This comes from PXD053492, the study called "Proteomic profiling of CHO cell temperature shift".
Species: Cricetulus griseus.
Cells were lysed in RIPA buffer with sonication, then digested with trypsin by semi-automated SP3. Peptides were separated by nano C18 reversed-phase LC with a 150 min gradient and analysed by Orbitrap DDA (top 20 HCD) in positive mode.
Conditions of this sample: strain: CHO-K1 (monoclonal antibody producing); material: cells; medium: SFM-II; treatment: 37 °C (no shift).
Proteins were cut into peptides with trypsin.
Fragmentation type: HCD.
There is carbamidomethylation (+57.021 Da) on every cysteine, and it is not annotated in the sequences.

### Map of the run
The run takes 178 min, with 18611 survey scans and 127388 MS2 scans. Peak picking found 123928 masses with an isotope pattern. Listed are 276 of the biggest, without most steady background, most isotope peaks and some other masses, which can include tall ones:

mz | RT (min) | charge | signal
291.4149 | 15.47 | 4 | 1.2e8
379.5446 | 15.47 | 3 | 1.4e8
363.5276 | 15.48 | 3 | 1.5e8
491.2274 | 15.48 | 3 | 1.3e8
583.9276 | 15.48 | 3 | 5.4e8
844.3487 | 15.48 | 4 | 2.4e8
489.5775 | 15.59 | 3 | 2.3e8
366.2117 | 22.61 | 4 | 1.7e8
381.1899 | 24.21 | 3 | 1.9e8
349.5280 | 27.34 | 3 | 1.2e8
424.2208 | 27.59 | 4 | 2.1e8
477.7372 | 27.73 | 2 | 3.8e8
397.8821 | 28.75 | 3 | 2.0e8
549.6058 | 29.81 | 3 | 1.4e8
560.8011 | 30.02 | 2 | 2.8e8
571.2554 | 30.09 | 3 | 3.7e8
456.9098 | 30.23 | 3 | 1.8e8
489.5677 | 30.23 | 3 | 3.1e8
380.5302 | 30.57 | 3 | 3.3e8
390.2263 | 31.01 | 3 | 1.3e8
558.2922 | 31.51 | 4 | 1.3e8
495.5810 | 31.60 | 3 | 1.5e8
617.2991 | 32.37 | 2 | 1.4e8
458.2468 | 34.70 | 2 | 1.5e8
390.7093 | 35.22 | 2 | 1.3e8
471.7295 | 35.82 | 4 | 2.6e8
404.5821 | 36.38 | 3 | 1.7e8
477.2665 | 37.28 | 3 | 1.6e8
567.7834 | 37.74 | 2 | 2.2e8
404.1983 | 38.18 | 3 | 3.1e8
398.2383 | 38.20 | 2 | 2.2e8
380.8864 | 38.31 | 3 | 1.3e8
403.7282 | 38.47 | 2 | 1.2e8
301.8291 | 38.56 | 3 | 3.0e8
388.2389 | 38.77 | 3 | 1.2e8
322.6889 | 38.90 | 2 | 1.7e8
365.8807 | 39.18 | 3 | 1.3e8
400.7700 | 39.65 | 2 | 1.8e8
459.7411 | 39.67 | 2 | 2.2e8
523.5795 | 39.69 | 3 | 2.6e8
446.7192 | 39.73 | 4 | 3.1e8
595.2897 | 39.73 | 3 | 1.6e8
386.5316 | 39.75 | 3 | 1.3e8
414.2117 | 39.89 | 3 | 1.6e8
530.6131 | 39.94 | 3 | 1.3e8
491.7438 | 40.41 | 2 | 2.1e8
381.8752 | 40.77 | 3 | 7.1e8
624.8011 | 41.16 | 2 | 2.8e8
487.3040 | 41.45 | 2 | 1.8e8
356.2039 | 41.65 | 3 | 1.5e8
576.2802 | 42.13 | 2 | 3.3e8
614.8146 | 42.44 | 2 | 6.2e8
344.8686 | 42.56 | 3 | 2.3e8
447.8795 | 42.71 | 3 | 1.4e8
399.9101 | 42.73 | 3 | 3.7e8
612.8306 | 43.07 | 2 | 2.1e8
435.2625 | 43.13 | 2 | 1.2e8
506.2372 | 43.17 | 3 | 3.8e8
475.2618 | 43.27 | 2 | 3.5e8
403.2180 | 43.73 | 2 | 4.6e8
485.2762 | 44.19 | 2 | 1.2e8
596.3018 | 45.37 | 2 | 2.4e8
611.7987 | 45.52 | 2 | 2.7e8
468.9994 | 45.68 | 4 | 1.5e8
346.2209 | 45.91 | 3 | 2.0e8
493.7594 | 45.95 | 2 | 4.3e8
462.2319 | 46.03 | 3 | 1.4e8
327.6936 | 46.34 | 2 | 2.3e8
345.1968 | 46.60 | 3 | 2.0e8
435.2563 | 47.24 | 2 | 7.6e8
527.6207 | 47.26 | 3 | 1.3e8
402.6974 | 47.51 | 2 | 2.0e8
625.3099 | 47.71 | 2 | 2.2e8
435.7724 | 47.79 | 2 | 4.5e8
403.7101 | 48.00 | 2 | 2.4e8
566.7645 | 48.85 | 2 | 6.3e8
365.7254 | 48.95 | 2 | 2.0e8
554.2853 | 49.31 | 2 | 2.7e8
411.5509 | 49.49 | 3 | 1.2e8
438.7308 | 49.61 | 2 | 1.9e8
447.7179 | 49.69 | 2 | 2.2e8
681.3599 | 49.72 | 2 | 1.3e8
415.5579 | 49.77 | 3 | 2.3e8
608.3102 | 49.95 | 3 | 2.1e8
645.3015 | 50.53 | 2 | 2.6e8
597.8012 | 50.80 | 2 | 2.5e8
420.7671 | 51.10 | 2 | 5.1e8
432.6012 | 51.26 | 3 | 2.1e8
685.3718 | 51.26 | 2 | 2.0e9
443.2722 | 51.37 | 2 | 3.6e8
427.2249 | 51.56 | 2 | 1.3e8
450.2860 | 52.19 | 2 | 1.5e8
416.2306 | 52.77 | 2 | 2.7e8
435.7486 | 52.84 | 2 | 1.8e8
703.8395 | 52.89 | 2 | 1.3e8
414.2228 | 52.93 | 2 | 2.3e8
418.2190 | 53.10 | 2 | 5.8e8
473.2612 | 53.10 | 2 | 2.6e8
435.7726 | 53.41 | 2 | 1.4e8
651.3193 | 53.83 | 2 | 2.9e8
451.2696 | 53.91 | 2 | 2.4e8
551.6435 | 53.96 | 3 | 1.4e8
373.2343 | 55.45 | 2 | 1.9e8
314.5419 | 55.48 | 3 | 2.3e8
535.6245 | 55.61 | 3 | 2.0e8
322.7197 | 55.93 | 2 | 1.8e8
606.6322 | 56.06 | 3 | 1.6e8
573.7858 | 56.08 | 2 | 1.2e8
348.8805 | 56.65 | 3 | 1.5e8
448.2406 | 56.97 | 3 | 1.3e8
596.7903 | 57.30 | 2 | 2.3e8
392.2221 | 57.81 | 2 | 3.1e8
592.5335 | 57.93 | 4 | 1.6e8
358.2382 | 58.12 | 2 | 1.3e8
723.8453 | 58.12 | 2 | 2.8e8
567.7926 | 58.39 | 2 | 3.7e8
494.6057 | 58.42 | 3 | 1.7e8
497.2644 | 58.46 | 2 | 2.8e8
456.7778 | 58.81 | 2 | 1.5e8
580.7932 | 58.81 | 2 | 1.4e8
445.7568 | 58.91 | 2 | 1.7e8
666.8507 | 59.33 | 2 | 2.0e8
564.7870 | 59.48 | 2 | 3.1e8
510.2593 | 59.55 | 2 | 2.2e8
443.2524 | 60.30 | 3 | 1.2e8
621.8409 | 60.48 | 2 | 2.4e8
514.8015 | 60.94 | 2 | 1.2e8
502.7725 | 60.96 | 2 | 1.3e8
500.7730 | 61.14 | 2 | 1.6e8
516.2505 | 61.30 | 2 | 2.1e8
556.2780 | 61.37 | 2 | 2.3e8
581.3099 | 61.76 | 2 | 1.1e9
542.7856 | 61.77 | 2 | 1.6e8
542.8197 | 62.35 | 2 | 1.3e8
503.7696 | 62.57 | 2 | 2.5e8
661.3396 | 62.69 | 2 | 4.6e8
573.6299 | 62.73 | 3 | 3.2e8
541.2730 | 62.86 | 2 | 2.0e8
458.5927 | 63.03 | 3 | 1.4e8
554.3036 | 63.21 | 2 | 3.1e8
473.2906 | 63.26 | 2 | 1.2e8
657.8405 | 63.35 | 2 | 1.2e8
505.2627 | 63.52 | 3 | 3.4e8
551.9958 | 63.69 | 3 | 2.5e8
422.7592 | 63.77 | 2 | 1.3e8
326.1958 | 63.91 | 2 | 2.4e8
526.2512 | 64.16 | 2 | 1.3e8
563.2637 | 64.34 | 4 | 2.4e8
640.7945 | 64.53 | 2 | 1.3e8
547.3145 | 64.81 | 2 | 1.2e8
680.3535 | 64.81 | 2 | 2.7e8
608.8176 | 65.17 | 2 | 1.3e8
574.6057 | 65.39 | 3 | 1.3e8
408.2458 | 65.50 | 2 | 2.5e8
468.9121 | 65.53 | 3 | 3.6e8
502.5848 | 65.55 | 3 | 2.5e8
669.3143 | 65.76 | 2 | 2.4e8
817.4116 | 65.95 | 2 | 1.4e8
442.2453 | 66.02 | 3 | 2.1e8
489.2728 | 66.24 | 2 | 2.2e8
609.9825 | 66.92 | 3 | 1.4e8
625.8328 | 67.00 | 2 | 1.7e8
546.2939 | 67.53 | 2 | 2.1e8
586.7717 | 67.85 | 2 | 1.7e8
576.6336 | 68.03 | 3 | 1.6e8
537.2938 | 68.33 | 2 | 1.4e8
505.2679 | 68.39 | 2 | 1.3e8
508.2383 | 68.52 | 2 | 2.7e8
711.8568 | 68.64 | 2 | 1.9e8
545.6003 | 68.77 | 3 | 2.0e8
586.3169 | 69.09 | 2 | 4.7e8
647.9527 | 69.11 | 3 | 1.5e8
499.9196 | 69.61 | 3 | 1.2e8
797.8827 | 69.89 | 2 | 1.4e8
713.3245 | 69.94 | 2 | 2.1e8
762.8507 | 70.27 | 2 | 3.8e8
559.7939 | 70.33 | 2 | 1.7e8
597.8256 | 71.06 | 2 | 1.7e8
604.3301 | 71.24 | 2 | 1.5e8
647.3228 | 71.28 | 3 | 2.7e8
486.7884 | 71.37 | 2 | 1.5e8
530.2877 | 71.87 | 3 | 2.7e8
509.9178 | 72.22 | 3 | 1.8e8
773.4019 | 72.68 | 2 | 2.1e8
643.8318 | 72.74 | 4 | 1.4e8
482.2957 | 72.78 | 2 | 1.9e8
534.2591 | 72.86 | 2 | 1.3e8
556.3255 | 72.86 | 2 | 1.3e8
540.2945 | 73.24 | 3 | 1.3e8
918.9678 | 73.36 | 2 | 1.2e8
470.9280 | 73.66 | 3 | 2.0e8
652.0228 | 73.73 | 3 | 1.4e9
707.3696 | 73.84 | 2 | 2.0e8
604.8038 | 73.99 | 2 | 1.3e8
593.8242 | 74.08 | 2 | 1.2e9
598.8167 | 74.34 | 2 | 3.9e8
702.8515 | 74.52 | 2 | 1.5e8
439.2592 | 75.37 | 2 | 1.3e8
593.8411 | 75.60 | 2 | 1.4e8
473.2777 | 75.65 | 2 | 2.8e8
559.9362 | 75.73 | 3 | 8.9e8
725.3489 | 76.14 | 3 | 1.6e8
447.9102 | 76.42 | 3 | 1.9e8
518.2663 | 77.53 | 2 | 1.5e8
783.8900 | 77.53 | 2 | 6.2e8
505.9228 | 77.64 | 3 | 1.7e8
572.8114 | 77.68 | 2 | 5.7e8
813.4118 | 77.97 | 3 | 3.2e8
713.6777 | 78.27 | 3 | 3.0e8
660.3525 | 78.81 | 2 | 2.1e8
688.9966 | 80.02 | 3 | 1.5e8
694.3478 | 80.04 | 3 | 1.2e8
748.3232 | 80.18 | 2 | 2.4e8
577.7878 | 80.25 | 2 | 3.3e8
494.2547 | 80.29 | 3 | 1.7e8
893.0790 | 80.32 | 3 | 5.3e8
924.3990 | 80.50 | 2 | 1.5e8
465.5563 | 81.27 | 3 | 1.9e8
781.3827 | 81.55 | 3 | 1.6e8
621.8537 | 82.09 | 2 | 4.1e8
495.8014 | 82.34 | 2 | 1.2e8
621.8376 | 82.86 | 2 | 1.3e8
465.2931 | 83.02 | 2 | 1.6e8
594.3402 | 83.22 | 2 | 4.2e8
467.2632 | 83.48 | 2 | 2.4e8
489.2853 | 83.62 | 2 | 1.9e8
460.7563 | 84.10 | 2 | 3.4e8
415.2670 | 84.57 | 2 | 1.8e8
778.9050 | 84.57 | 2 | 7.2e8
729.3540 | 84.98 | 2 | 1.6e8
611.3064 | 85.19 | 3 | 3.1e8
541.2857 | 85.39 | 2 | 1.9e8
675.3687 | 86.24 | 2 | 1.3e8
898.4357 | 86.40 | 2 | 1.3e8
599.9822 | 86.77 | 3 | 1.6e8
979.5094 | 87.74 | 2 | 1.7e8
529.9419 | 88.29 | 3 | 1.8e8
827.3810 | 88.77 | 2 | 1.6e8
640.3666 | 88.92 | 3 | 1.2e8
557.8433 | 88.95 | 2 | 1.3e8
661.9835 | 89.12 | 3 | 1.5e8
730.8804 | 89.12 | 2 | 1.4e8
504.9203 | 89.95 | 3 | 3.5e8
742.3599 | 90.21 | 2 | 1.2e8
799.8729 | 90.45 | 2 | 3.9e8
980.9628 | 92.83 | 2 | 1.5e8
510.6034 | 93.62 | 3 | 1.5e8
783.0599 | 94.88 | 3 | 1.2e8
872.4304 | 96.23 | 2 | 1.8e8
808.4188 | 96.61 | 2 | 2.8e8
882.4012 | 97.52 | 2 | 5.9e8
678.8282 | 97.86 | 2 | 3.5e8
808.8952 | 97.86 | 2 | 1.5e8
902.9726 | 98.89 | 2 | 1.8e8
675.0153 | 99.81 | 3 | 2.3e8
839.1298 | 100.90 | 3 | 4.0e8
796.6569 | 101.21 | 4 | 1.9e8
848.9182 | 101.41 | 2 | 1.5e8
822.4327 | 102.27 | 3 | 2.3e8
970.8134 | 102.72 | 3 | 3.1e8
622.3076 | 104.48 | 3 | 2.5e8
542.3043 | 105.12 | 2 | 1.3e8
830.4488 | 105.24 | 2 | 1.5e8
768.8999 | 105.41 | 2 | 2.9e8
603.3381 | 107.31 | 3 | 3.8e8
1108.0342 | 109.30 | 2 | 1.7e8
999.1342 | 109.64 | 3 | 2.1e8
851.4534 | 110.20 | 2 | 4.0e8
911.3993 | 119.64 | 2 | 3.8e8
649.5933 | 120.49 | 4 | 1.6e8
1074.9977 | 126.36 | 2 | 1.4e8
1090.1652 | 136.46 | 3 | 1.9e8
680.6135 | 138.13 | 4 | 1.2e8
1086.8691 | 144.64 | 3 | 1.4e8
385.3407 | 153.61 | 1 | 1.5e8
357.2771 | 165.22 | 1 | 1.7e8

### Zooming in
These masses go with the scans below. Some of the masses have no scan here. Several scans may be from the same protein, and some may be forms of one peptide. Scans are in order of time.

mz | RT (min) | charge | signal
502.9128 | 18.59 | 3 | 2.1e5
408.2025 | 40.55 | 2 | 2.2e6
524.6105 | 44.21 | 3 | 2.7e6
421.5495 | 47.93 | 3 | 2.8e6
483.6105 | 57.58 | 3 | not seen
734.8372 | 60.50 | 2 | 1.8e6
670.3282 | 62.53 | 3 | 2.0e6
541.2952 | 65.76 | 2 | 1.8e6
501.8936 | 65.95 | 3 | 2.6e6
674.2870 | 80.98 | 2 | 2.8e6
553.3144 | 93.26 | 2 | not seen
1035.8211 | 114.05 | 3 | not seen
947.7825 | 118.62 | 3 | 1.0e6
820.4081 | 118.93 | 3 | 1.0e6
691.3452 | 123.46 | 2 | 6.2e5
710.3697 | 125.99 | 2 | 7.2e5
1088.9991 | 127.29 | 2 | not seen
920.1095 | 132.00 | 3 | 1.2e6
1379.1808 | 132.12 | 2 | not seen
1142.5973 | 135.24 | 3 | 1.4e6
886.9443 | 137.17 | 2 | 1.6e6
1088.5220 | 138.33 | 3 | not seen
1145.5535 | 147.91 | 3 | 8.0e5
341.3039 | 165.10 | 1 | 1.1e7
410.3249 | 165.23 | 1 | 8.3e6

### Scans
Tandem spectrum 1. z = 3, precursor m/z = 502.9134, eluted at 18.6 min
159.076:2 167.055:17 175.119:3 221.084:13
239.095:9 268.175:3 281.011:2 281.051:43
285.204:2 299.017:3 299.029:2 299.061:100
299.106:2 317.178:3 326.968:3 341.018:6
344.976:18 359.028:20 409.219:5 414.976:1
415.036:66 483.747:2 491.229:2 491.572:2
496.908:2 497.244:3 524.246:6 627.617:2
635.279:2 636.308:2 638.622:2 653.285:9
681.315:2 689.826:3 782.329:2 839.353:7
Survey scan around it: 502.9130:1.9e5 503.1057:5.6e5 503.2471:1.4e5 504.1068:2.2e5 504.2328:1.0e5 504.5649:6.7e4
Explained peaks:
  175.119 y1
  409.219 y3
  524.246 y4
  653.285 y5
  782.329 y6
  839.353 y7
  689.826 y12(2+)
  285.204 b2
  635.279 y5-H2O
  268.175 b2-NH3
  496.908 precursor-H2O(3+)
  497.244 precursor-NH3(3+)
Matches:
1. KRPQGTGEEDSFR [0.90]
Source protein: Poly [ADP-ribose] polymerase (Parp3, G3H896)

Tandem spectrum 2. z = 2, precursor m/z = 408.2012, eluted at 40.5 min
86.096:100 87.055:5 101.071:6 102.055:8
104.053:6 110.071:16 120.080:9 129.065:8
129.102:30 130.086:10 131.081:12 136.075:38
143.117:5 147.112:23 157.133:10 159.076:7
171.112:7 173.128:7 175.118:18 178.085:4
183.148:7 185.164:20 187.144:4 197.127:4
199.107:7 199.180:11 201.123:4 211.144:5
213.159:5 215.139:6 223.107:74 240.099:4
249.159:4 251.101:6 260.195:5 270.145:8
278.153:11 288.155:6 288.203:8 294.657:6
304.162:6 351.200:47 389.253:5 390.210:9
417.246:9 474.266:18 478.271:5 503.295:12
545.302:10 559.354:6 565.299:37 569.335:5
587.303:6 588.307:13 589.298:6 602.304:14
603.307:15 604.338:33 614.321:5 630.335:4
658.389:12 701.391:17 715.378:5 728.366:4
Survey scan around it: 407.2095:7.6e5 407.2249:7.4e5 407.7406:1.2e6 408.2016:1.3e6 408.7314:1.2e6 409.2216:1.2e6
Explained peaks:
  147.112 y1
  278.153 y2
  478.271 y4
  565.299 y5
  728.366 y6
  251.101 b2
  129.102 y1-H2O
  130.086 y1-NH3
  223.107 a2
  270.145 internal-SSL-H2O
  288.155 internal-SSL
  86.096 imm. L/I
  104.053 imm. M
  136.075 imm. Y
Matches:
1. SYSSLMK [0.98]
Source protein: Coiled-coil domain-containing protein 25 (Ccdc25, A0A8C2M417)

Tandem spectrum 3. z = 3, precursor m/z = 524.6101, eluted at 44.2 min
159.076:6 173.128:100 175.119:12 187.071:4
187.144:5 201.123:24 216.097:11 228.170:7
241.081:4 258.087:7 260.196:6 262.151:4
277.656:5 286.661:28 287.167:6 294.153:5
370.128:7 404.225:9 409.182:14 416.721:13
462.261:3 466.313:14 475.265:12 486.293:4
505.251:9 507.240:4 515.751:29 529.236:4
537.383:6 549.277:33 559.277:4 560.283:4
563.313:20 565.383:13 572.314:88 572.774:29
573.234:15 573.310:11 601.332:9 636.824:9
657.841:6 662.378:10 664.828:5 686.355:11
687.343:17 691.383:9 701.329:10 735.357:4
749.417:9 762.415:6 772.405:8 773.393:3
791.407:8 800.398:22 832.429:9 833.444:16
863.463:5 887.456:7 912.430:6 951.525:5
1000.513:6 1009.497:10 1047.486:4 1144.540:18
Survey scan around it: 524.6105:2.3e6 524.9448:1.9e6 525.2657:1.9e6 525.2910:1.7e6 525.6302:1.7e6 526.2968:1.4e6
Explained peaks:
  175.119 y1
  404.225 y3
  475.265 y4
  572.314 y5
  286.661 y5(2+)
  687.343 y6
  887.456 y8
  1047.486 y9
  1144.540 y10
  572.774 y10(2+)
  636.824 y11(2+)
  686.355 y12(2+)
  201.123 b2
  772.405 b7
  1000.513 b9
  277.656 y5-H2O(2+)
  173.128 a2
  228.170 internal-VK
  573.234 internal-PCSLD
Matches:
1. TVVKPCSLDPATQR [0.99]
Source protein: Poly [ADP-ribose] polymerase (Parp3, G3H896)
Probably mixed in: RPVLVPSSDHPELK, charge 3, m/z 525.29; its peaks: y2 260.196, b4 466.313, y4 486.293, b5 565.383, b9 951.525, y9 1009.497

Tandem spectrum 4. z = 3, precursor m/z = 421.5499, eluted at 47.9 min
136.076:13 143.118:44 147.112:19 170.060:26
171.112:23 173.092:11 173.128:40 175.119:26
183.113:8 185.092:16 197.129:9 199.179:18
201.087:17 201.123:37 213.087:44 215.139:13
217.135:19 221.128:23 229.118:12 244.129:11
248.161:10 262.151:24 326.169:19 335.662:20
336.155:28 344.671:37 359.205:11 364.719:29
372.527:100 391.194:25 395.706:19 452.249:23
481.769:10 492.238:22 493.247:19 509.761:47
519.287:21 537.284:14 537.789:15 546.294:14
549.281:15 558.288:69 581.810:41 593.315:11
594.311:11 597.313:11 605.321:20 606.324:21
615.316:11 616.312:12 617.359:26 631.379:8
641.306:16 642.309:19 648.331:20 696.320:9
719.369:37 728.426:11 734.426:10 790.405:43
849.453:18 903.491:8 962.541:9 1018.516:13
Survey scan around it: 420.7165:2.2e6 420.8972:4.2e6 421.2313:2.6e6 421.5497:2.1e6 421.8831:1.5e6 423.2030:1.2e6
Explained peaks:
  175.119 y1
  262.151 y2
  391.194 y3
  519.287 y4
  648.331 y5
  719.369 y6
  790.405 y7
  395.706 y7(2+)
  903.491 y8
  452.249 y8(2+)
  1018.516 y9
  509.761 y9(2+)
  558.288 y10(2+)
  372.527 y10(3+)
  615.316 b6
  549.281 y10-H2O(2+)
  217.135 a2
  326.169 internal-PDL
Matches:
1. FPDLAAEKESR [0.99]
Source protein: Coiled-coil domain-containing protein 25 (Ccdc25, A0A8C2M417)

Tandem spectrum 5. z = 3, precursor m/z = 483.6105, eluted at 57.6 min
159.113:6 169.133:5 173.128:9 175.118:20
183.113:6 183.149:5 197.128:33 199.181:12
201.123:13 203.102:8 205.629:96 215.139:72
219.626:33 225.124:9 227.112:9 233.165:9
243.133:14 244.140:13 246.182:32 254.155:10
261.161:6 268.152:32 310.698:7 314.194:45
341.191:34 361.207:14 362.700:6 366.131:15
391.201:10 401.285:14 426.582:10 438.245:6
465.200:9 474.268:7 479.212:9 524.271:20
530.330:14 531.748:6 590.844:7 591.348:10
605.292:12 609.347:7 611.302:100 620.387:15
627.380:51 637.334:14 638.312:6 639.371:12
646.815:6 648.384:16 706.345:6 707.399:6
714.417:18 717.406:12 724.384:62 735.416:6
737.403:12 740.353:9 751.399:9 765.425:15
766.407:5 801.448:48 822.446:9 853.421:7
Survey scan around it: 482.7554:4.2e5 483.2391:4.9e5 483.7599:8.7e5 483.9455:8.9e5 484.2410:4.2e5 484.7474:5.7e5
Explained peaks:
  175.118 y1
  401.285 y3
  530.330 y4
  627.380 y5
  314.194 y5(2+)
  714.417 y6
  801.448 y7
  244.140 b2
  341.191 b3
  438.245 b4
  219.626 b4(2+)
  268.152 b5(2+)
  648.384 b6
  735.416 b7
  822.446 b8
  227.112 b2-NH3
  717.406 b7-H2O
  620.387 a6
  611.302 internal-PISSPE
Matches:
1. SRPPPISSPEILR [0.99]
Source protein: Poly [ADP-ribose] polymerase (Parp3, G3H896)

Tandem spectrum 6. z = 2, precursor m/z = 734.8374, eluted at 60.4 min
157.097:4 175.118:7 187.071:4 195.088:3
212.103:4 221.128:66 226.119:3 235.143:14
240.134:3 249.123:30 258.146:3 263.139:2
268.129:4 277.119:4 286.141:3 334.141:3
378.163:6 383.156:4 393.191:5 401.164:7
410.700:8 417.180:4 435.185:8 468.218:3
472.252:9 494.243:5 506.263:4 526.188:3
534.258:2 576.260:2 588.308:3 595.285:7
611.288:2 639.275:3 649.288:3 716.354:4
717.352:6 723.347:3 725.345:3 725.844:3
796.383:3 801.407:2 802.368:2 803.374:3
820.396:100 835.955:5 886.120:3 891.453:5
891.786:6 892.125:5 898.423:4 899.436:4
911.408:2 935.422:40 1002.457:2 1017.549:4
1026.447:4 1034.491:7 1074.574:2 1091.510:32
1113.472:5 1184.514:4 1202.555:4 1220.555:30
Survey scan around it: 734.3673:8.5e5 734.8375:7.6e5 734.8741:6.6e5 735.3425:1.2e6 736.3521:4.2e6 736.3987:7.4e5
Explained peaks:
  175.118 y1
  393.191 y3
  494.243 y4
  595.285 y5
  723.347 y6
  820.396 y7
  410.700 y7(2+)
  935.422 y8
  468.218 y8(2+)
  1034.491 y9
  1091.510 y10
  1220.555 y11
  249.123 b2
  378.163 b3
  435.185 b4
  534.258 b5
  649.288 b6
  803.374 y7-NH3
  1202.555 y11-H2O
  417.180 b4-H2O
  221.128 a2
  506.263 a5
  725.844 precursor-H2O(2+)
  157.097 internal-GV
  187.071 internal-EG
  226.119 internal-PQ
  268.129 internal-EGV-H2O
  277.119 internal-FE
  286.141 internal-EGV
  334.141 internal-FEG
  401.164 internal-EGVD
Matches:
1. TFEGVDPQTTSMR [0.99]
Source protein: Rab GDP dissociation inhibitor (Gdi1, A0A8C2MQH3)

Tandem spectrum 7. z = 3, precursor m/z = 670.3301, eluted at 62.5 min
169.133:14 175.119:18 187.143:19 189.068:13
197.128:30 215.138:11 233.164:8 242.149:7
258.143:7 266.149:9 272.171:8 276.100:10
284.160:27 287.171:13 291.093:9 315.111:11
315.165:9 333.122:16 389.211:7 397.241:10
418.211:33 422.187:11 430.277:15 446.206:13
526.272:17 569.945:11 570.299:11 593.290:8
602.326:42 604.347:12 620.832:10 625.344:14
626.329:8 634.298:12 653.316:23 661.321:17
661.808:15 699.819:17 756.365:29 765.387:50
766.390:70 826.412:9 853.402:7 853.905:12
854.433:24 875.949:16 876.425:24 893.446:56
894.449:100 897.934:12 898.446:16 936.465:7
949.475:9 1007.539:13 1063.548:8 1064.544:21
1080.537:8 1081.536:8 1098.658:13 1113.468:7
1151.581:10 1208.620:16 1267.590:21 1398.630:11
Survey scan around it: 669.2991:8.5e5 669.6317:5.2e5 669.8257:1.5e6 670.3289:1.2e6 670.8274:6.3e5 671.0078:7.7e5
Explained peaks: none made
Matches: none found
Several fragments fit a peptide of similar m/z: MGSGIQYGDAALR, charge 2, m/z 669.82; its peaks: y1 175.119, b2 189.068, b3 276.100, b4 333.122, y4 430.277, b5 446.206, y6 602.326, y7 765.387, y8 893.446, y10 1063.548

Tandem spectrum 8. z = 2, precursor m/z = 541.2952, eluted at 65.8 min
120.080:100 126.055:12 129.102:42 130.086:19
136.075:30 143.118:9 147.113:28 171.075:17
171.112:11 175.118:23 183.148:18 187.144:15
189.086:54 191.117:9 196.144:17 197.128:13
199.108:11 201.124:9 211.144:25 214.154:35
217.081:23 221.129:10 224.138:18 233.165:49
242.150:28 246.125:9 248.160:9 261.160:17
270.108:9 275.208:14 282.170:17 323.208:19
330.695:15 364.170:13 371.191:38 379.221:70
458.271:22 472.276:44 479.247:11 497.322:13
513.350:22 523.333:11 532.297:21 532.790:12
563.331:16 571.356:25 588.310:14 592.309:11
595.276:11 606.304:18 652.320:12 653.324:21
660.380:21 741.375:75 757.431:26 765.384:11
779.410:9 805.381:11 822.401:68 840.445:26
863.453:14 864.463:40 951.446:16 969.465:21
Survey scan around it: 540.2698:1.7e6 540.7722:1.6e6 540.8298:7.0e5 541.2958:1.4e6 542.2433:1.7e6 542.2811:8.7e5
Explained peaks:
  147.113 y1
  472.276 y4
  741.375 y7
  371.191 y7(2+)
  840.445 y8
  242.150 b2
  129.102 y1-H2O
  130.086 y1-NH3
  224.138 b2-H2O
  323.208 b3-H2O
  592.309 b6-H2O
  214.154 a2
  532.297 precursor-H2O(2+)
  532.790 precursor-NH3(2+)
  270.108 internal-PGD
  595.276 internal-PGDPLD
Matches:
1. QIVPGDPLDK [0.75]
Source protein: 116 kDa U5 small nuclear ribonucleoprotein component (Eftud2, G3HLL4), if the peptide is right

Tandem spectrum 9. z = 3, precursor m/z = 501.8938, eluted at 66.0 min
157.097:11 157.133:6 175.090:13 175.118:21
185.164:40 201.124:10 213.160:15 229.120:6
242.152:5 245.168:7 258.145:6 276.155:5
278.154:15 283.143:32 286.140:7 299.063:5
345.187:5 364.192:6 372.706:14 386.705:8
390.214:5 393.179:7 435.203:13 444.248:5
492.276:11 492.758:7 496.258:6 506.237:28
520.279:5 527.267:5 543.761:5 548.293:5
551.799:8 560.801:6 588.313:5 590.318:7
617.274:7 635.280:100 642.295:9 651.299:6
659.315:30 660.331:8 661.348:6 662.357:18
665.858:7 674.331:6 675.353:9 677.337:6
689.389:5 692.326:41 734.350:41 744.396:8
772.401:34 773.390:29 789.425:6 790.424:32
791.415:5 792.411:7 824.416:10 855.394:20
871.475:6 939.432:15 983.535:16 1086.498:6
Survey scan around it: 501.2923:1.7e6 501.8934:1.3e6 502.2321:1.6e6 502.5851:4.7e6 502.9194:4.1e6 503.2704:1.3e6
Explained peaks:
  175.118 y1
  548.293 y4
  677.337 y5
  939.432 y7
  1086.498 y8
  651.299 y11(2+)
  642.295 y11-H2O(2+)
  175.090 a2
Matches:
1. MAGSAFDFENMKR [0.90]
Source protein: Rab GDP dissociation inhibitor (Gdi1, A0A8C2MQH3)
Probably mixed in: VKEGMNIVEAMER, charge 3, m/z 502.59; its peaks: y3 435.203, y4 506.237, y5 635.280, b6 659.315, y6 734.350, b7 772.401

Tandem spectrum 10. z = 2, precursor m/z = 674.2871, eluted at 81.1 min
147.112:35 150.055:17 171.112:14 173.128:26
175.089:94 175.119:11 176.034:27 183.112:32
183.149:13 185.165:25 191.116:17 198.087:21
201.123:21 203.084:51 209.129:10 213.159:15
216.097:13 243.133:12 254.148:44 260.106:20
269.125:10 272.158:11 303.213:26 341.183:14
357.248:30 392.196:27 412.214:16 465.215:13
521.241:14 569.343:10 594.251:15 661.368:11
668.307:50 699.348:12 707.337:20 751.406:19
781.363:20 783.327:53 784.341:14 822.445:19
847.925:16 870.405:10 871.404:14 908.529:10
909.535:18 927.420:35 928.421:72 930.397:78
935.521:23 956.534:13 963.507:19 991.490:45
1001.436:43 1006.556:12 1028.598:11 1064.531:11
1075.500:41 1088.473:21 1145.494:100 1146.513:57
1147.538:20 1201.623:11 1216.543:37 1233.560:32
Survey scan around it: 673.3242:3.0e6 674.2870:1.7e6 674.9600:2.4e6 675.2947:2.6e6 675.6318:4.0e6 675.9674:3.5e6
Against scan 9, the neutral mass is about 156.10 Da lighter. Moved by the same mass: that scan's y4 to 392.196 (y3 here), y5 to 521.241 (y4 here), y7 to 783.327 (y6 here), y8 to 930.397 (y7 here).
Explained peaks:
  147.112 y1
  392.196 y3
  521.241 y4
  668.307 y5
  783.327 y6
  930.397 y7
  1001.436 y8
  1088.473 y9
  1145.494 y10
  1216.543 y11
  203.084 b2
  260.106 b3
  175.089 a2
  198.087 internal-AGS-H2O
  216.097 internal-AGS
Matches:
1. MAGSAFDFENMK [0.99]
Source protein: Rab GDP dissociation inhibitor (Gdi1, A0A8C2MQH3)
Probably mixed in: ISAFGYLECSAK, charge 2, m/z 673.32; its peaks: b2 201.123, b3 272.158, y4 465.215, y5 594.251, y6 707.337, y7 870.405, y8 927.420

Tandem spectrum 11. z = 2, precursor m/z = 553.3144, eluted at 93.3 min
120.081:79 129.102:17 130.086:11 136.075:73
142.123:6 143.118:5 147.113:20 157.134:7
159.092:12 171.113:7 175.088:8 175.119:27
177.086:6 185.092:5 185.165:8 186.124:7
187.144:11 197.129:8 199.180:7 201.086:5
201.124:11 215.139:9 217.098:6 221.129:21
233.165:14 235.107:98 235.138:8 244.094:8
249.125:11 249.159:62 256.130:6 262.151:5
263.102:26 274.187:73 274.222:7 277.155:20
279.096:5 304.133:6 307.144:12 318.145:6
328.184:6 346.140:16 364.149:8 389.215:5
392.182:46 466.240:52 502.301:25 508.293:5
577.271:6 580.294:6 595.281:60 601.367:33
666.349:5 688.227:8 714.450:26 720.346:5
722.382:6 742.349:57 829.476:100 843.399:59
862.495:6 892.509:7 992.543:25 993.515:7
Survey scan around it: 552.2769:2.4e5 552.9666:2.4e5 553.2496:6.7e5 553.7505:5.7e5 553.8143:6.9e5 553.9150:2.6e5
Explained peaks:
  175.119 y1
  274.187 y2
  389.215 y3
  502.301 y4
  601.367 y5
  714.450 y6
  829.476 y7
  992.543 y8
  277.155 b2
  392.182 b3
  249.159 a2
  328.184 internal-DLV
  136.075 imm. Y
Matches:
1. LYDLVIDVR [0.99]
Source protein: D-2-hydroxyglutarate dehydrogenase, mitochondrial (D2hgdh, G3H4W2)

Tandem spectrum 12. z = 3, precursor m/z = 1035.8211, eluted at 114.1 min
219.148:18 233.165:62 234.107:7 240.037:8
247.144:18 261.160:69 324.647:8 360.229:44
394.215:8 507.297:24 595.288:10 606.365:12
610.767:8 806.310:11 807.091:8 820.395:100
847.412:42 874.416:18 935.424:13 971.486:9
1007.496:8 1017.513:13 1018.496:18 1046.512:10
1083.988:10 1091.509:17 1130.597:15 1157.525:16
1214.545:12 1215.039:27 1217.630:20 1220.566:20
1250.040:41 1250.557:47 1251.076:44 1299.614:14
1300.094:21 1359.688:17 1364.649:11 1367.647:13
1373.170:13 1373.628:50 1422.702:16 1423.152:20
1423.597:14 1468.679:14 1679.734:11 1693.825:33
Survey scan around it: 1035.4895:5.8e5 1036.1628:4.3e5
Against scan 6, the neutral mass is about 1636.78 Da heavier. Recurring here: scan 6's y5, y7, y8, y10 and y11.
Explained peaks:
  595.288 y5
  820.395 y7
  935.424 y8
  1091.509 y10
  1220.566 y11
  1367.647 y12
  1468.679 y13
  1693.825 y15
  847.412 y15(2+)
  1083.988 y19(2+)
  1157.525 y20(2+)
  1215.039 y21(2+)
  1250.557 y22(2+)
  1300.094 y23(2+)
  1373.628 y24(2+)
  1423.152 y25(2+)
  261.160 b2
  360.229 b3
  507.297 b4
  606.365 b5
  233.165 a2
  219.148 internal-VF-CO
  247.144 internal-VF
Matches:
1. FLVFVAN[Deamidated]FDENDPKTFEGVDPQTTSMR [0.95]
Source protein: Rab GDP dissociation inhibitor (Gdi1, A0A8C2MQH3)

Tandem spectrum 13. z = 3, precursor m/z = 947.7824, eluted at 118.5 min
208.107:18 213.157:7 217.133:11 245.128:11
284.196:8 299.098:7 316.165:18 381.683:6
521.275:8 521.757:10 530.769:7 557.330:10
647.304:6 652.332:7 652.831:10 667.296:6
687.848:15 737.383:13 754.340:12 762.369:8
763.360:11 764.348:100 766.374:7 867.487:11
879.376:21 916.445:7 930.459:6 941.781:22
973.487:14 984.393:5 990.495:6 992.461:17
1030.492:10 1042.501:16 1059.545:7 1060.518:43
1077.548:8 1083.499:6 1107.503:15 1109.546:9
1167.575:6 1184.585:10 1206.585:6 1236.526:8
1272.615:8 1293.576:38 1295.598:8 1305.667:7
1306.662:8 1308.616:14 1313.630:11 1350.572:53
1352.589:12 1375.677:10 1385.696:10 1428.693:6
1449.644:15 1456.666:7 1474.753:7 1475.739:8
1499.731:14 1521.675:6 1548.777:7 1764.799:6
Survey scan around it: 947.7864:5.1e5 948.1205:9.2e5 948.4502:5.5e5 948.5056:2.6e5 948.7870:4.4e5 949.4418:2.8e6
Explained peaks:
  667.296 y5
  764.348 y6
  879.376 y7
  992.461 y8
  1107.503 y9
  1236.526 y10
  1350.572 y12
  1449.644 y13
  1764.799 y16
  1308.616 y23(2+)
  1077.548 b9
  1548.777 b14
  208.107 b2-H2O
  762.369 b6-H2O
  763.360 b6-NH3
  381.683 b6-H2O(2+)
  973.487 b8-NH3
  1059.545 b9-H2O
  1060.518 b9-NH3
  530.769 b9-NH3(2+)
  652.332 b11-H2O(2+)
  652.831 b11-NH3(2+)
  1375.677 b12-NH3
  687.848 b12-H2O(2+)
  1474.753 b13-NH3
  737.383 b13-H2O(2+)
  916.445 b17-H2O(2+)
  1030.492 b19-H2O(2+)
  941.781 precursor-H2O(3+)
  217.133 internal-PF-CO
  245.128 internal-PF
  316.165 internal-PFA
Matches:
1. QPPWRDPLSPFAVGGEDLDPFGCQR [0.90]
Source protein: Proteasome inhibitor PI31 subunit (Psmf1, G3H6Y0)

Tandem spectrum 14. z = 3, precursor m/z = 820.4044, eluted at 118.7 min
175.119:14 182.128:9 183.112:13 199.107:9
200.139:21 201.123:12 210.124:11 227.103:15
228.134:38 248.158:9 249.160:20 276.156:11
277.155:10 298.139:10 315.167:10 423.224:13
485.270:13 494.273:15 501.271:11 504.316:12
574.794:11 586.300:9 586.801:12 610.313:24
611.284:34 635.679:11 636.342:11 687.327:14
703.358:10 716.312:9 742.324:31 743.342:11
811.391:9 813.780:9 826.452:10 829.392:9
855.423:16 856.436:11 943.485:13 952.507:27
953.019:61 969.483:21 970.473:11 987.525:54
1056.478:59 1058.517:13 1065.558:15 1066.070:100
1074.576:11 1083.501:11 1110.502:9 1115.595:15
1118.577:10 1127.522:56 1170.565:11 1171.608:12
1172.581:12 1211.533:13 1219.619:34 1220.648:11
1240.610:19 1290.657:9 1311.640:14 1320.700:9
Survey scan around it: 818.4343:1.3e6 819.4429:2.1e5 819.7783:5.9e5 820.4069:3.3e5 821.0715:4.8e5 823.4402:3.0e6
Explained peaks:
  276.156 y2
  423.224 y3
  611.284 y5
  742.324 y6
  1056.478 y9
  1127.522 y10
  1240.610 y11
  1311.640 y12
  277.155 b2
  504.316 b4
  574.794 b10(2+)
  1219.619 b11
  610.313 b11(2+)
  1110.502 y10-NH3
  501.271 b9-H2O(2+)
  249.160 a2
  315.167 internal-SNL
Matches:
1. IYKVPSTETEALASNLMGMFEK [0.90]
Source protein: Rab GDP dissociation inhibitor (Gdi1, A0A8C2MQH3)

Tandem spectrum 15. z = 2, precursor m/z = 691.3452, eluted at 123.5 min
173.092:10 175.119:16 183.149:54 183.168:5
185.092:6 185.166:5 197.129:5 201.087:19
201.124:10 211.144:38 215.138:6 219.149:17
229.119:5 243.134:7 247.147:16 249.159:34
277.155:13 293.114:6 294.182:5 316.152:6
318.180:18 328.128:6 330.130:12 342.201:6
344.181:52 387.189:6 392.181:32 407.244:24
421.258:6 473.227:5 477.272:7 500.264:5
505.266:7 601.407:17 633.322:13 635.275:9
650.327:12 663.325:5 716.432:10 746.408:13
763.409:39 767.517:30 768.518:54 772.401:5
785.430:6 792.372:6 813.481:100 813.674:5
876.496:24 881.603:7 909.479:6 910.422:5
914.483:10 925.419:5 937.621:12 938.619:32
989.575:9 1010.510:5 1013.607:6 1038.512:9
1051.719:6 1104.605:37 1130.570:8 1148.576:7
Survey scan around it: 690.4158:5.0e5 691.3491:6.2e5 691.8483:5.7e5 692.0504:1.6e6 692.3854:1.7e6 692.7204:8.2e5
Explained peaks:
  344.181 y3
  473.227 y4
  247.147 b2
  318.180 b3
  633.322 b6
  746.408 b7
  909.479 b8
  1038.512 b9
  229.119 y2-H2O
  219.149 a2
Matches:
1. FVAISDLYEPID [0.99]
Source protein: Rab GDP dissociation inhibitor (Gdi1, A0A8C2MQH3)

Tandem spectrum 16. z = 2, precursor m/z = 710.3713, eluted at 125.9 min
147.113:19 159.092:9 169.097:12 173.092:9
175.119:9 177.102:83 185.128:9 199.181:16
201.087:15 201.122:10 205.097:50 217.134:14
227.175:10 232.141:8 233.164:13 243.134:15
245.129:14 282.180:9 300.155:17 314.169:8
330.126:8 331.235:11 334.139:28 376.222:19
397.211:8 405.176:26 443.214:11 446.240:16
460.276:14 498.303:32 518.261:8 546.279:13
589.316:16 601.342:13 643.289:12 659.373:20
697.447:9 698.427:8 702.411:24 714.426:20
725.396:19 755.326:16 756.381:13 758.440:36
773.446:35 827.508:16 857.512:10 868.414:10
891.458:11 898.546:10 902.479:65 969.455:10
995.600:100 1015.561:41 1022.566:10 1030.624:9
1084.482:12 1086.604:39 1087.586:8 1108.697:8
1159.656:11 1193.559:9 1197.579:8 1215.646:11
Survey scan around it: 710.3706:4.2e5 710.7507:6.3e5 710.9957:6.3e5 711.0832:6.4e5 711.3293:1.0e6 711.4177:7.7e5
Explained peaks:
  147.113 y1
  331.235 y3
  460.276 y4
  589.316 y5
  702.411 y6
  773.446 y7
  902.479 y8
  1015.561 y9
  1086.604 y10
  1215.646 y11
  205.097 b2
  334.139 b3
  405.176 b4
  518.261 b5
  177.102 a2
  314.169 internal-EAL
  330.126 internal-EEA
  443.214 internal-EALE
Matches:
1. GFEALEALEEAIK [0.99]
Source protein: Poly [ADP-ribose] polymerase (Parp3, G3H896)
Probably mixed in: QIIQQNPSLLPALLQQIGR, charge 3, m/z 710.75; its peaks: y1 175.119, y2 232.141, y5 601.342, y6 714.426, b6 725.396, y7 827.508, y8 898.546, y9 995.600, b9 1022.566

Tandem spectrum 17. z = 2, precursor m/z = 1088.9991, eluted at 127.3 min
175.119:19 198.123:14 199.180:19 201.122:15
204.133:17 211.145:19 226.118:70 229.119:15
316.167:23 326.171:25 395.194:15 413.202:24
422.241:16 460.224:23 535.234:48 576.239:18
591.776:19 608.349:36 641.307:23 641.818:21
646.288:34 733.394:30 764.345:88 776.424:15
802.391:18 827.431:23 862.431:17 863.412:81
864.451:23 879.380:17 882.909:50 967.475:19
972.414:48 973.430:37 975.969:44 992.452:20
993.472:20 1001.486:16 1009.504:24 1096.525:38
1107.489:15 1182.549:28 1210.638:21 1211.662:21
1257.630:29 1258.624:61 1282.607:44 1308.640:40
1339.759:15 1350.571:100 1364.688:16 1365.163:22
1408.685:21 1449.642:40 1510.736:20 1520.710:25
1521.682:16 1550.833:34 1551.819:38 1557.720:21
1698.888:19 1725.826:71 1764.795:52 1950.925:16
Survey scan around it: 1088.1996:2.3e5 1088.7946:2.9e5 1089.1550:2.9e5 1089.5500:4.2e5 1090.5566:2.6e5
Compared with scan 13, this peptide measures about 664.34 Da lighter. The peaks in common include that scan's y6, y7, y8, y9, y12, y13 and y16. Moved by the same mass: that scan's b9 to 413.202 (b4 here).
Explained peaks:
  175.119 y1
  764.345 y6
  879.380 y7
  992.452 y8
  1107.489 y9
  1350.571 y12
  1449.642 y13
  1764.795 y16
  882.909 y16(2+)
  326.171 b3
  413.202 b4
  827.431 b8
  395.194 b4-H2O
  316.167 internal-PFA
Matches:
1. DPLSPFAVGGEDLDPFGCQR [0.99]
Source protein: Proteasome inhibitor PI31 subunit (Psmf1, G3H6Y0)

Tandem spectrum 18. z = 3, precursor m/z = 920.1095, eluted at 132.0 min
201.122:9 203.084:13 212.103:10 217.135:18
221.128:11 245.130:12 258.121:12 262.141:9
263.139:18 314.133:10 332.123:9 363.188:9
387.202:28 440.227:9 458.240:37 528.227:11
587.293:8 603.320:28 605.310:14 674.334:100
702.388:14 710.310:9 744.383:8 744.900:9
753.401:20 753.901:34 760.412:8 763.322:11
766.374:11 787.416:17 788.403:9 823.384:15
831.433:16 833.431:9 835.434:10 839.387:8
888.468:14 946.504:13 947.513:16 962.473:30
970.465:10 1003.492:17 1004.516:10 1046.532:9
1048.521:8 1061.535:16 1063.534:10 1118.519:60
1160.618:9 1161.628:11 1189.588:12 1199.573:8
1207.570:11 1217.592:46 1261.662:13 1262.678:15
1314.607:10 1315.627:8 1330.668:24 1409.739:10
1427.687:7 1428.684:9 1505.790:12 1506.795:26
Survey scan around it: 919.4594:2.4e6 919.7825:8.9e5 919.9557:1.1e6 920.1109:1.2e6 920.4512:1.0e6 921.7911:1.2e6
Explained peaks:
  262.141 y2
  674.334 y6
  787.416 y7
  888.468 y8
  1003.492 y9
  1118.519 y10
  1217.592 y11
  1330.668 y12
  1048.521 y20(2+)
  201.122 b2
  387.202 b3
  458.240 b4
  605.310 b5
  1314.607 b13
  1427.687 b14
  1199.573 y11-H2O
  440.227 b4-H2O
  587.293 b5-H2O
  212.103 internal-PN
  258.121 internal-WA
  314.133 internal-PSE
  528.227 internal-PSEVD
  1428.684 b14 iso1
Matches:
1. SIWAFGPDATGPNILVDDTLPSEVDK at M+1 [0.85]
Source protein: 116 kDa U5 small nuclear ribonucleoprotein component (Eftud2, G3HLL4)

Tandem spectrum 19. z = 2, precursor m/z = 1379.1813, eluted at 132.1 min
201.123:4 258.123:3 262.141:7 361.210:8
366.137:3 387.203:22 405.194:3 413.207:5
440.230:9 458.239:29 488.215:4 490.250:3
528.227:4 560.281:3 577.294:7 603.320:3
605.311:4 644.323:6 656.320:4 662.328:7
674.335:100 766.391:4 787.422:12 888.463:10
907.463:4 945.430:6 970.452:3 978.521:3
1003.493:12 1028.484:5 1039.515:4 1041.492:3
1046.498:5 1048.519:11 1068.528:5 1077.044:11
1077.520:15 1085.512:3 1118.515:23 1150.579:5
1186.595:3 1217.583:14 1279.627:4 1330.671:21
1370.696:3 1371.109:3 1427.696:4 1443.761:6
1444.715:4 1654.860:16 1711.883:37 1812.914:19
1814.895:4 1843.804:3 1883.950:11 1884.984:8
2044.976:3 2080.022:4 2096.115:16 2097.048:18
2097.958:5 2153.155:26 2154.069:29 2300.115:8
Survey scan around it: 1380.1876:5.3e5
Explained peaks:
  262.141 y2
  361.210 y3
  490.250 y4
  577.294 y5
  674.335 y6
  787.422 y7
  888.463 y8
  1003.493 y9
  1118.515 y10
  1217.583 y11
  1330.671 y12
  1443.761 y13
  1654.860 y15
  1711.883 y16
  1812.914 y17
  1883.950 y18
  1048.519 y20(2+)
  1077.044 y21(2+)
  2300.115 y22
  1150.579 y22(2+)
  201.123 b2
  387.203 b3
  458.239 b4
  605.311 b5
  662.328 b6
  945.430 b9
  1046.498 b10
  1427.696 b14
  656.320 y6-H2O
  1039.515 y20-H2O(2+)
  1068.528 y21-NH3(2+)
  440.230 b4-H2O
  644.323 b6-H2O
  1028.484 b10-H2O
  1085.512 b11-H2O
  1370.696 precursor-NH3(2+)
  258.123 internal-WA
  405.194 internal-WAF
  528.227 internal-PSEVD
Matches:
1. SIWAFGPDATGPNILVDDTLPSEVDK [0.99]
Source protein: 116 kDa U5 small nuclear ribonucleoprotein component (Eftud2, G3HLL4)

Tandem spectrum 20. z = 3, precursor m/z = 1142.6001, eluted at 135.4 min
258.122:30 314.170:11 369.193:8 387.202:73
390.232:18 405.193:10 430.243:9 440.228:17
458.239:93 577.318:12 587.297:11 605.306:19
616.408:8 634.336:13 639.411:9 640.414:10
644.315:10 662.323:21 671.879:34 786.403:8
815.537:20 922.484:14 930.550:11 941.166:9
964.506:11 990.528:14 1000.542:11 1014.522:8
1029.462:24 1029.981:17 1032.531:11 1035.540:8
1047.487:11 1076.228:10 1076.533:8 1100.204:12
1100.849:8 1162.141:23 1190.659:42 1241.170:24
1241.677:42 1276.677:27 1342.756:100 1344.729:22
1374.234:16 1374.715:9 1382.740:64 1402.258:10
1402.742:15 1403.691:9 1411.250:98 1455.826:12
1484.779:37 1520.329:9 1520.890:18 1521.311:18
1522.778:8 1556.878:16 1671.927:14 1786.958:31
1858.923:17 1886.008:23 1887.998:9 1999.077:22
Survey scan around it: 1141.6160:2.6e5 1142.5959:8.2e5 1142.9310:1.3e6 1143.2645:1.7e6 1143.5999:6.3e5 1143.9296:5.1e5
Compared with scan 19, this peptide measures about 668.43 Da heavier. The peaks in common include that scan's b3, b4, b5 and b6. Shifted by that mass: scan 19's y2 to 930.550 (y9 here), y6 to 1342.756 (y13 here), y7 to 1455.826 (y14 here), y8 to 1556.878 (y15 here), y9 to 1671.927 (y16 here).
Explained peaks:
  390.232 y4
  616.408 y6
  815.537 y8
  930.550 y9
  1342.756 y13
  671.879 y13(2+)
  1455.826 y14
  1556.878 y15
  1671.927 y16
  1786.958 y17
  1886.008 y18
  1999.077 y19
  1162.141 y22(2+)
  1190.659 y23(2+)
  1241.170 y24(2+)
  1276.677 y25(2+)
  1382.740 y27(2+)
  1411.250 y28(2+)
  1484.779 y29(2+)
  387.202 b3
  458.239 b4
  605.306 b5
  662.323 b6
  1374.234 y27-NH3(2+)
  1402.258 y28-H2O(2+)
  1402.742 y28-NH3(2+)
  369.193 b3-H2O
  440.228 b4-H2O
  587.297 b5-H2O
  644.315 b6-H2O
  1522.778 b15-H2O
  430.243 a4
  634.336 a6
  258.122 internal-WA
  405.193 internal-WAF
  1241.677 y24(2+) iso1
Matches:
1. SIWAFGPDATGPNILVDDTLPSEVDKALLGSVK [0.99]
Source protein: 116 kDa U5 small nuclear ribonucleoprotein component (Eftud2, G3HLL4)

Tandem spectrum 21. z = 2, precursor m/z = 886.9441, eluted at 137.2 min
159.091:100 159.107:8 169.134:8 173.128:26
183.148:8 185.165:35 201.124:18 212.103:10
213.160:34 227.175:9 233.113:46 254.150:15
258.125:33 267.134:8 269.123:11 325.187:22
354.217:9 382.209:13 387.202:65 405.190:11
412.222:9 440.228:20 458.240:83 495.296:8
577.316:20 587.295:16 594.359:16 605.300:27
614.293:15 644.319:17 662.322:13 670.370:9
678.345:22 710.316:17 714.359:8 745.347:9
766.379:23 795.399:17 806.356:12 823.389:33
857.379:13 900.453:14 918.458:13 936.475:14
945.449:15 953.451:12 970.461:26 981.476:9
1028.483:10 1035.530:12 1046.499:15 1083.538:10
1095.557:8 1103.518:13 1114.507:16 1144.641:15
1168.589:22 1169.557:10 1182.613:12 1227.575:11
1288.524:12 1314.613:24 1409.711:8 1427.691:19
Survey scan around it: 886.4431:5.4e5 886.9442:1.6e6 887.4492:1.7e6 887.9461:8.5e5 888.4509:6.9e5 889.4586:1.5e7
Relative to scan 19, this peptide measures about 984.47 Da lighter. The peaks in common include scan 19's b2, b3, b4, b5, b6, b9, b10 and b14. Moved by the same mass: scan 19's y11 to 233.113 (y2 here), y15 to 670.370 (y6 here).
Explained peaks:
  233.113 y2
  670.370 y6
  1168.589 y12
  201.124 b2
  387.202 b3
  458.240 b4
  605.300 b5
  662.322 b6
  945.449 b9
  1046.499 b10
  1103.518 b11
  1314.613 b13
  1427.691 b14
  440.228 b4-H2O
  587.295 b5-H2O
  644.319 b6-H2O
  1028.483 b10-H2O
  173.128 a2
  577.316 a5
  185.165 internal-LV-CO
  212.103 internal-PN
  213.160 internal-LV
  227.175 internal-IL
  258.125 internal-WA
  269.123 internal-GPN
  325.187 internal-PNI
  382.209 internal-GPNI
  405.190 internal-WAF
  159.091 imm. W
Matches:
1. SIWAFGPDATGPNILVD [0.99]
Source protein: 116 kDa U5 small nuclear ribonucleoprotein component (Eftud2, G3HLL4)

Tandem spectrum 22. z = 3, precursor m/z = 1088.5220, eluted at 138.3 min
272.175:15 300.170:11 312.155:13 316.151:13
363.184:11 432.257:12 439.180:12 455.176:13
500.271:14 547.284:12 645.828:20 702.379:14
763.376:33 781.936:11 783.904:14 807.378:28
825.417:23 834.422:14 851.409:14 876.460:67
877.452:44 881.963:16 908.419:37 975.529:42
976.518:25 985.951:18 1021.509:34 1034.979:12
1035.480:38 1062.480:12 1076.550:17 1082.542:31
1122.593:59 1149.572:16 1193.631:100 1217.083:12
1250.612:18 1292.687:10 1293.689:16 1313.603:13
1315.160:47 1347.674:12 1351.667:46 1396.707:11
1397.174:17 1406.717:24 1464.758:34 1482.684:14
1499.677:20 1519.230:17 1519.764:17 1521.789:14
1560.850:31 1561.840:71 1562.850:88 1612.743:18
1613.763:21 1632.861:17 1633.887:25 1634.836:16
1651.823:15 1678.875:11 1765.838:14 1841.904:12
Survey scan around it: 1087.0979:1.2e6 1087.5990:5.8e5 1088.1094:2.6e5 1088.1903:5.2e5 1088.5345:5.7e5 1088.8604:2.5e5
Explained peaks:
  1406.717 y12
  1519.764 y13
  1634.836 y14
  1765.838 y15
  1021.509 y17(2+)
  1217.083 y20(2+)
  1315.160 y22(2+)
  1396.707 y23(2+)
  455.176 b4-NH3
  1612.743 b13-NH3
  1082.542 precursor-H2O(3+)
Matches:
1. QVEDYPVDLYYLMDLSLSMKDDLDNIR [0.90]
Source protein: Integrin beta (Itgb5, A0A9J7FVW3)
Probably mixed in: QPTELDALVFGHLYTILTTQLTSDELSEK, charge 3, m/z 1088.23; its peaks: y7 807.378, y10 1149.572, y12 1351.667, y13 1464.758

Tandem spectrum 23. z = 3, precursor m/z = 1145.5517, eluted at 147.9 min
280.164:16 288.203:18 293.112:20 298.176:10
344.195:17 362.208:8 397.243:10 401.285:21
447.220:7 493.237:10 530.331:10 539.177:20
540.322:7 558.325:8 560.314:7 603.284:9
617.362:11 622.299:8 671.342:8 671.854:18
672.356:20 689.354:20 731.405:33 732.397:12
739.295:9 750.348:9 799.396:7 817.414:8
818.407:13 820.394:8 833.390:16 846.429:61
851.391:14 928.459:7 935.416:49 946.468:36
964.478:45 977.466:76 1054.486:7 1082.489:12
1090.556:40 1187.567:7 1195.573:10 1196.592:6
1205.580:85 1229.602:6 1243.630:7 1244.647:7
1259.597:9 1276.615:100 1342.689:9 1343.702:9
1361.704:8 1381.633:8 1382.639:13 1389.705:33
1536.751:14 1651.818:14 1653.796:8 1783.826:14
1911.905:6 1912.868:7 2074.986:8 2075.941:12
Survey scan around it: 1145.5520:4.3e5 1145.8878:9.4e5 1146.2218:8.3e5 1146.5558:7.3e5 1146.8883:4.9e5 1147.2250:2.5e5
Explained peaks:
  288.203 y2
  401.285 y3
  530.331 y4
  617.362 y5
  731.405 y6
  846.429 y7
  977.466 y8
  1090.556 y9
  1205.580 y10
  1276.615 y11
  1389.705 y12
  1536.751 y13
  1651.818 y14
  1911.905 y16
  1187.567 y20(2+)
  362.208 b3
  622.299 b5
  750.348 b6
  851.391 b7
  964.478 b8
  1259.597 y11-NH3
  344.195 b3-H2O
  833.390 b7-H2O
  946.468 b8-H2O
  1243.630 b11-H2O
  1342.689 b12-H2O
  1343.702 b12-NH3
  280.164 internal-PVT-H2O
  293.112 internal-YE
  298.176 internal-PVT
  397.243 internal-PVTV
  447.220 internal-DFLA
  539.177 internal-YEMD
  689.354 internal-PVTVYE
Matches:
1. FTLMEQTLPVTVYEMDFLADLMDNSELIR [0.99]
Source protein: 116 kDa U5 small nuclear ribonucleoprotein component (Eftud2, G3HLL4)

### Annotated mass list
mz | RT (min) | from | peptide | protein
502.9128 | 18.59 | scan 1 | KRPQGTGEEDSFR | Parp3
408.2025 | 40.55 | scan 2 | SYSSLMK | Ccdc25
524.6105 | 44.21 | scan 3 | TVVKPCSLDPATQR | Parp3
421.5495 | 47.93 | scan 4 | FPDLAAEKESR | Ccdc25
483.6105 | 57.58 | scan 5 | SRPPPISSPEILR | Parp3
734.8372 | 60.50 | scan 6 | TFEGVDPQTTSMR | Gdi1
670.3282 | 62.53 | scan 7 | unknown | -
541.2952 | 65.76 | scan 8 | QIVPGDPLDK (uncertain) | Eftud2, if the peptide is right
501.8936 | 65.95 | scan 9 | MAGSAFDFENMKR | Gdi1
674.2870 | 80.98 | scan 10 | MAGSAFDFENMK | Gdi1
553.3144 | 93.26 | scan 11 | LYDLVIDVR | D2hgdh
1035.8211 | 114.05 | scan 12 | FLVFVAN[Deamidated]FDENDPKTFEGVDPQTTSMR | Gdi1
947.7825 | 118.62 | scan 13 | QPPWRDPLSPFAVGGEDLDPFGCQR | Psmf1
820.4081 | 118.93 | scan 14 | IYKVPSTETEALASNLMGMFEK | Gdi1
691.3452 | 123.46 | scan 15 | FVAISDLYEPID | Gdi1
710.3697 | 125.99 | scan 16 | GFEALEALEEAIK | Parp3
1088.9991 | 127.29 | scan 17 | DPLSPFAVGGEDLDPFGCQR | Psmf1
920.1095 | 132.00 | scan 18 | SIWAFGPDATGPNILVDDTLPSEVDK at M+1 | Eftud2
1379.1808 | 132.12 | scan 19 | SIWAFGPDATGPNILVDDTLPSEVDK | Eftud2
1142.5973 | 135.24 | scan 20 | SIWAFGPDATGPNILVDDTLPSEVDKALLGSVK | Eftud2
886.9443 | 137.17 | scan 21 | SIWAFGPDATGPNILVD | Eftud2
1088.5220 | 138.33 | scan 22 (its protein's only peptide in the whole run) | QVEDYPVDLYYLMDLSLSMKDDLDNIR | Itgb5 (rests on one peptide)
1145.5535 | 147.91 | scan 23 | FTLMEQTLPVTVYEMDFLADLMDNSELIR | Eftud2
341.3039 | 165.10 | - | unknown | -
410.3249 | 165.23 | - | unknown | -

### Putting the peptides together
- Scans 1, 3, 5 and 16: 4 peptides of Poly [ADP-ribose] polymerase (Parp3, G3H896). These scans cover residues 16-28, 172-185, 223-235 and 262-274 of its 527 residues.
- Scans 2 and 4: 2 peptides of Coiled-coil domain-containing protein 25 (Ccdc25, A0A8C2M417). These scans cover residues 141-151 and 185-191 of its 208 residues.
- Scans 6, 9, 10, 12, 14 and 15: 6 peptides of Rab GDP dissociation inhibitor (Gdi1, A0A8C2MQH3). These scans cover residues 116-137, 143-169, 380-391 and 424-436 of its 447 residues.
- Scans 13 and 17: 2 peptides of Proteasome inhibitor PI31 subunit (Psmf1, G3H6Y0). These scans cover residues 181-205 of its 271 residues.
- Scans 18, 19, 20, 21 and 23: 4 peptides of 116 kDa U5 small nuclear ribonucleoprotein component (Eftud2, G3HLL4). These scans cover residues 102-130 and 731-763 of its 972 residues. Scan 8 may belong here too.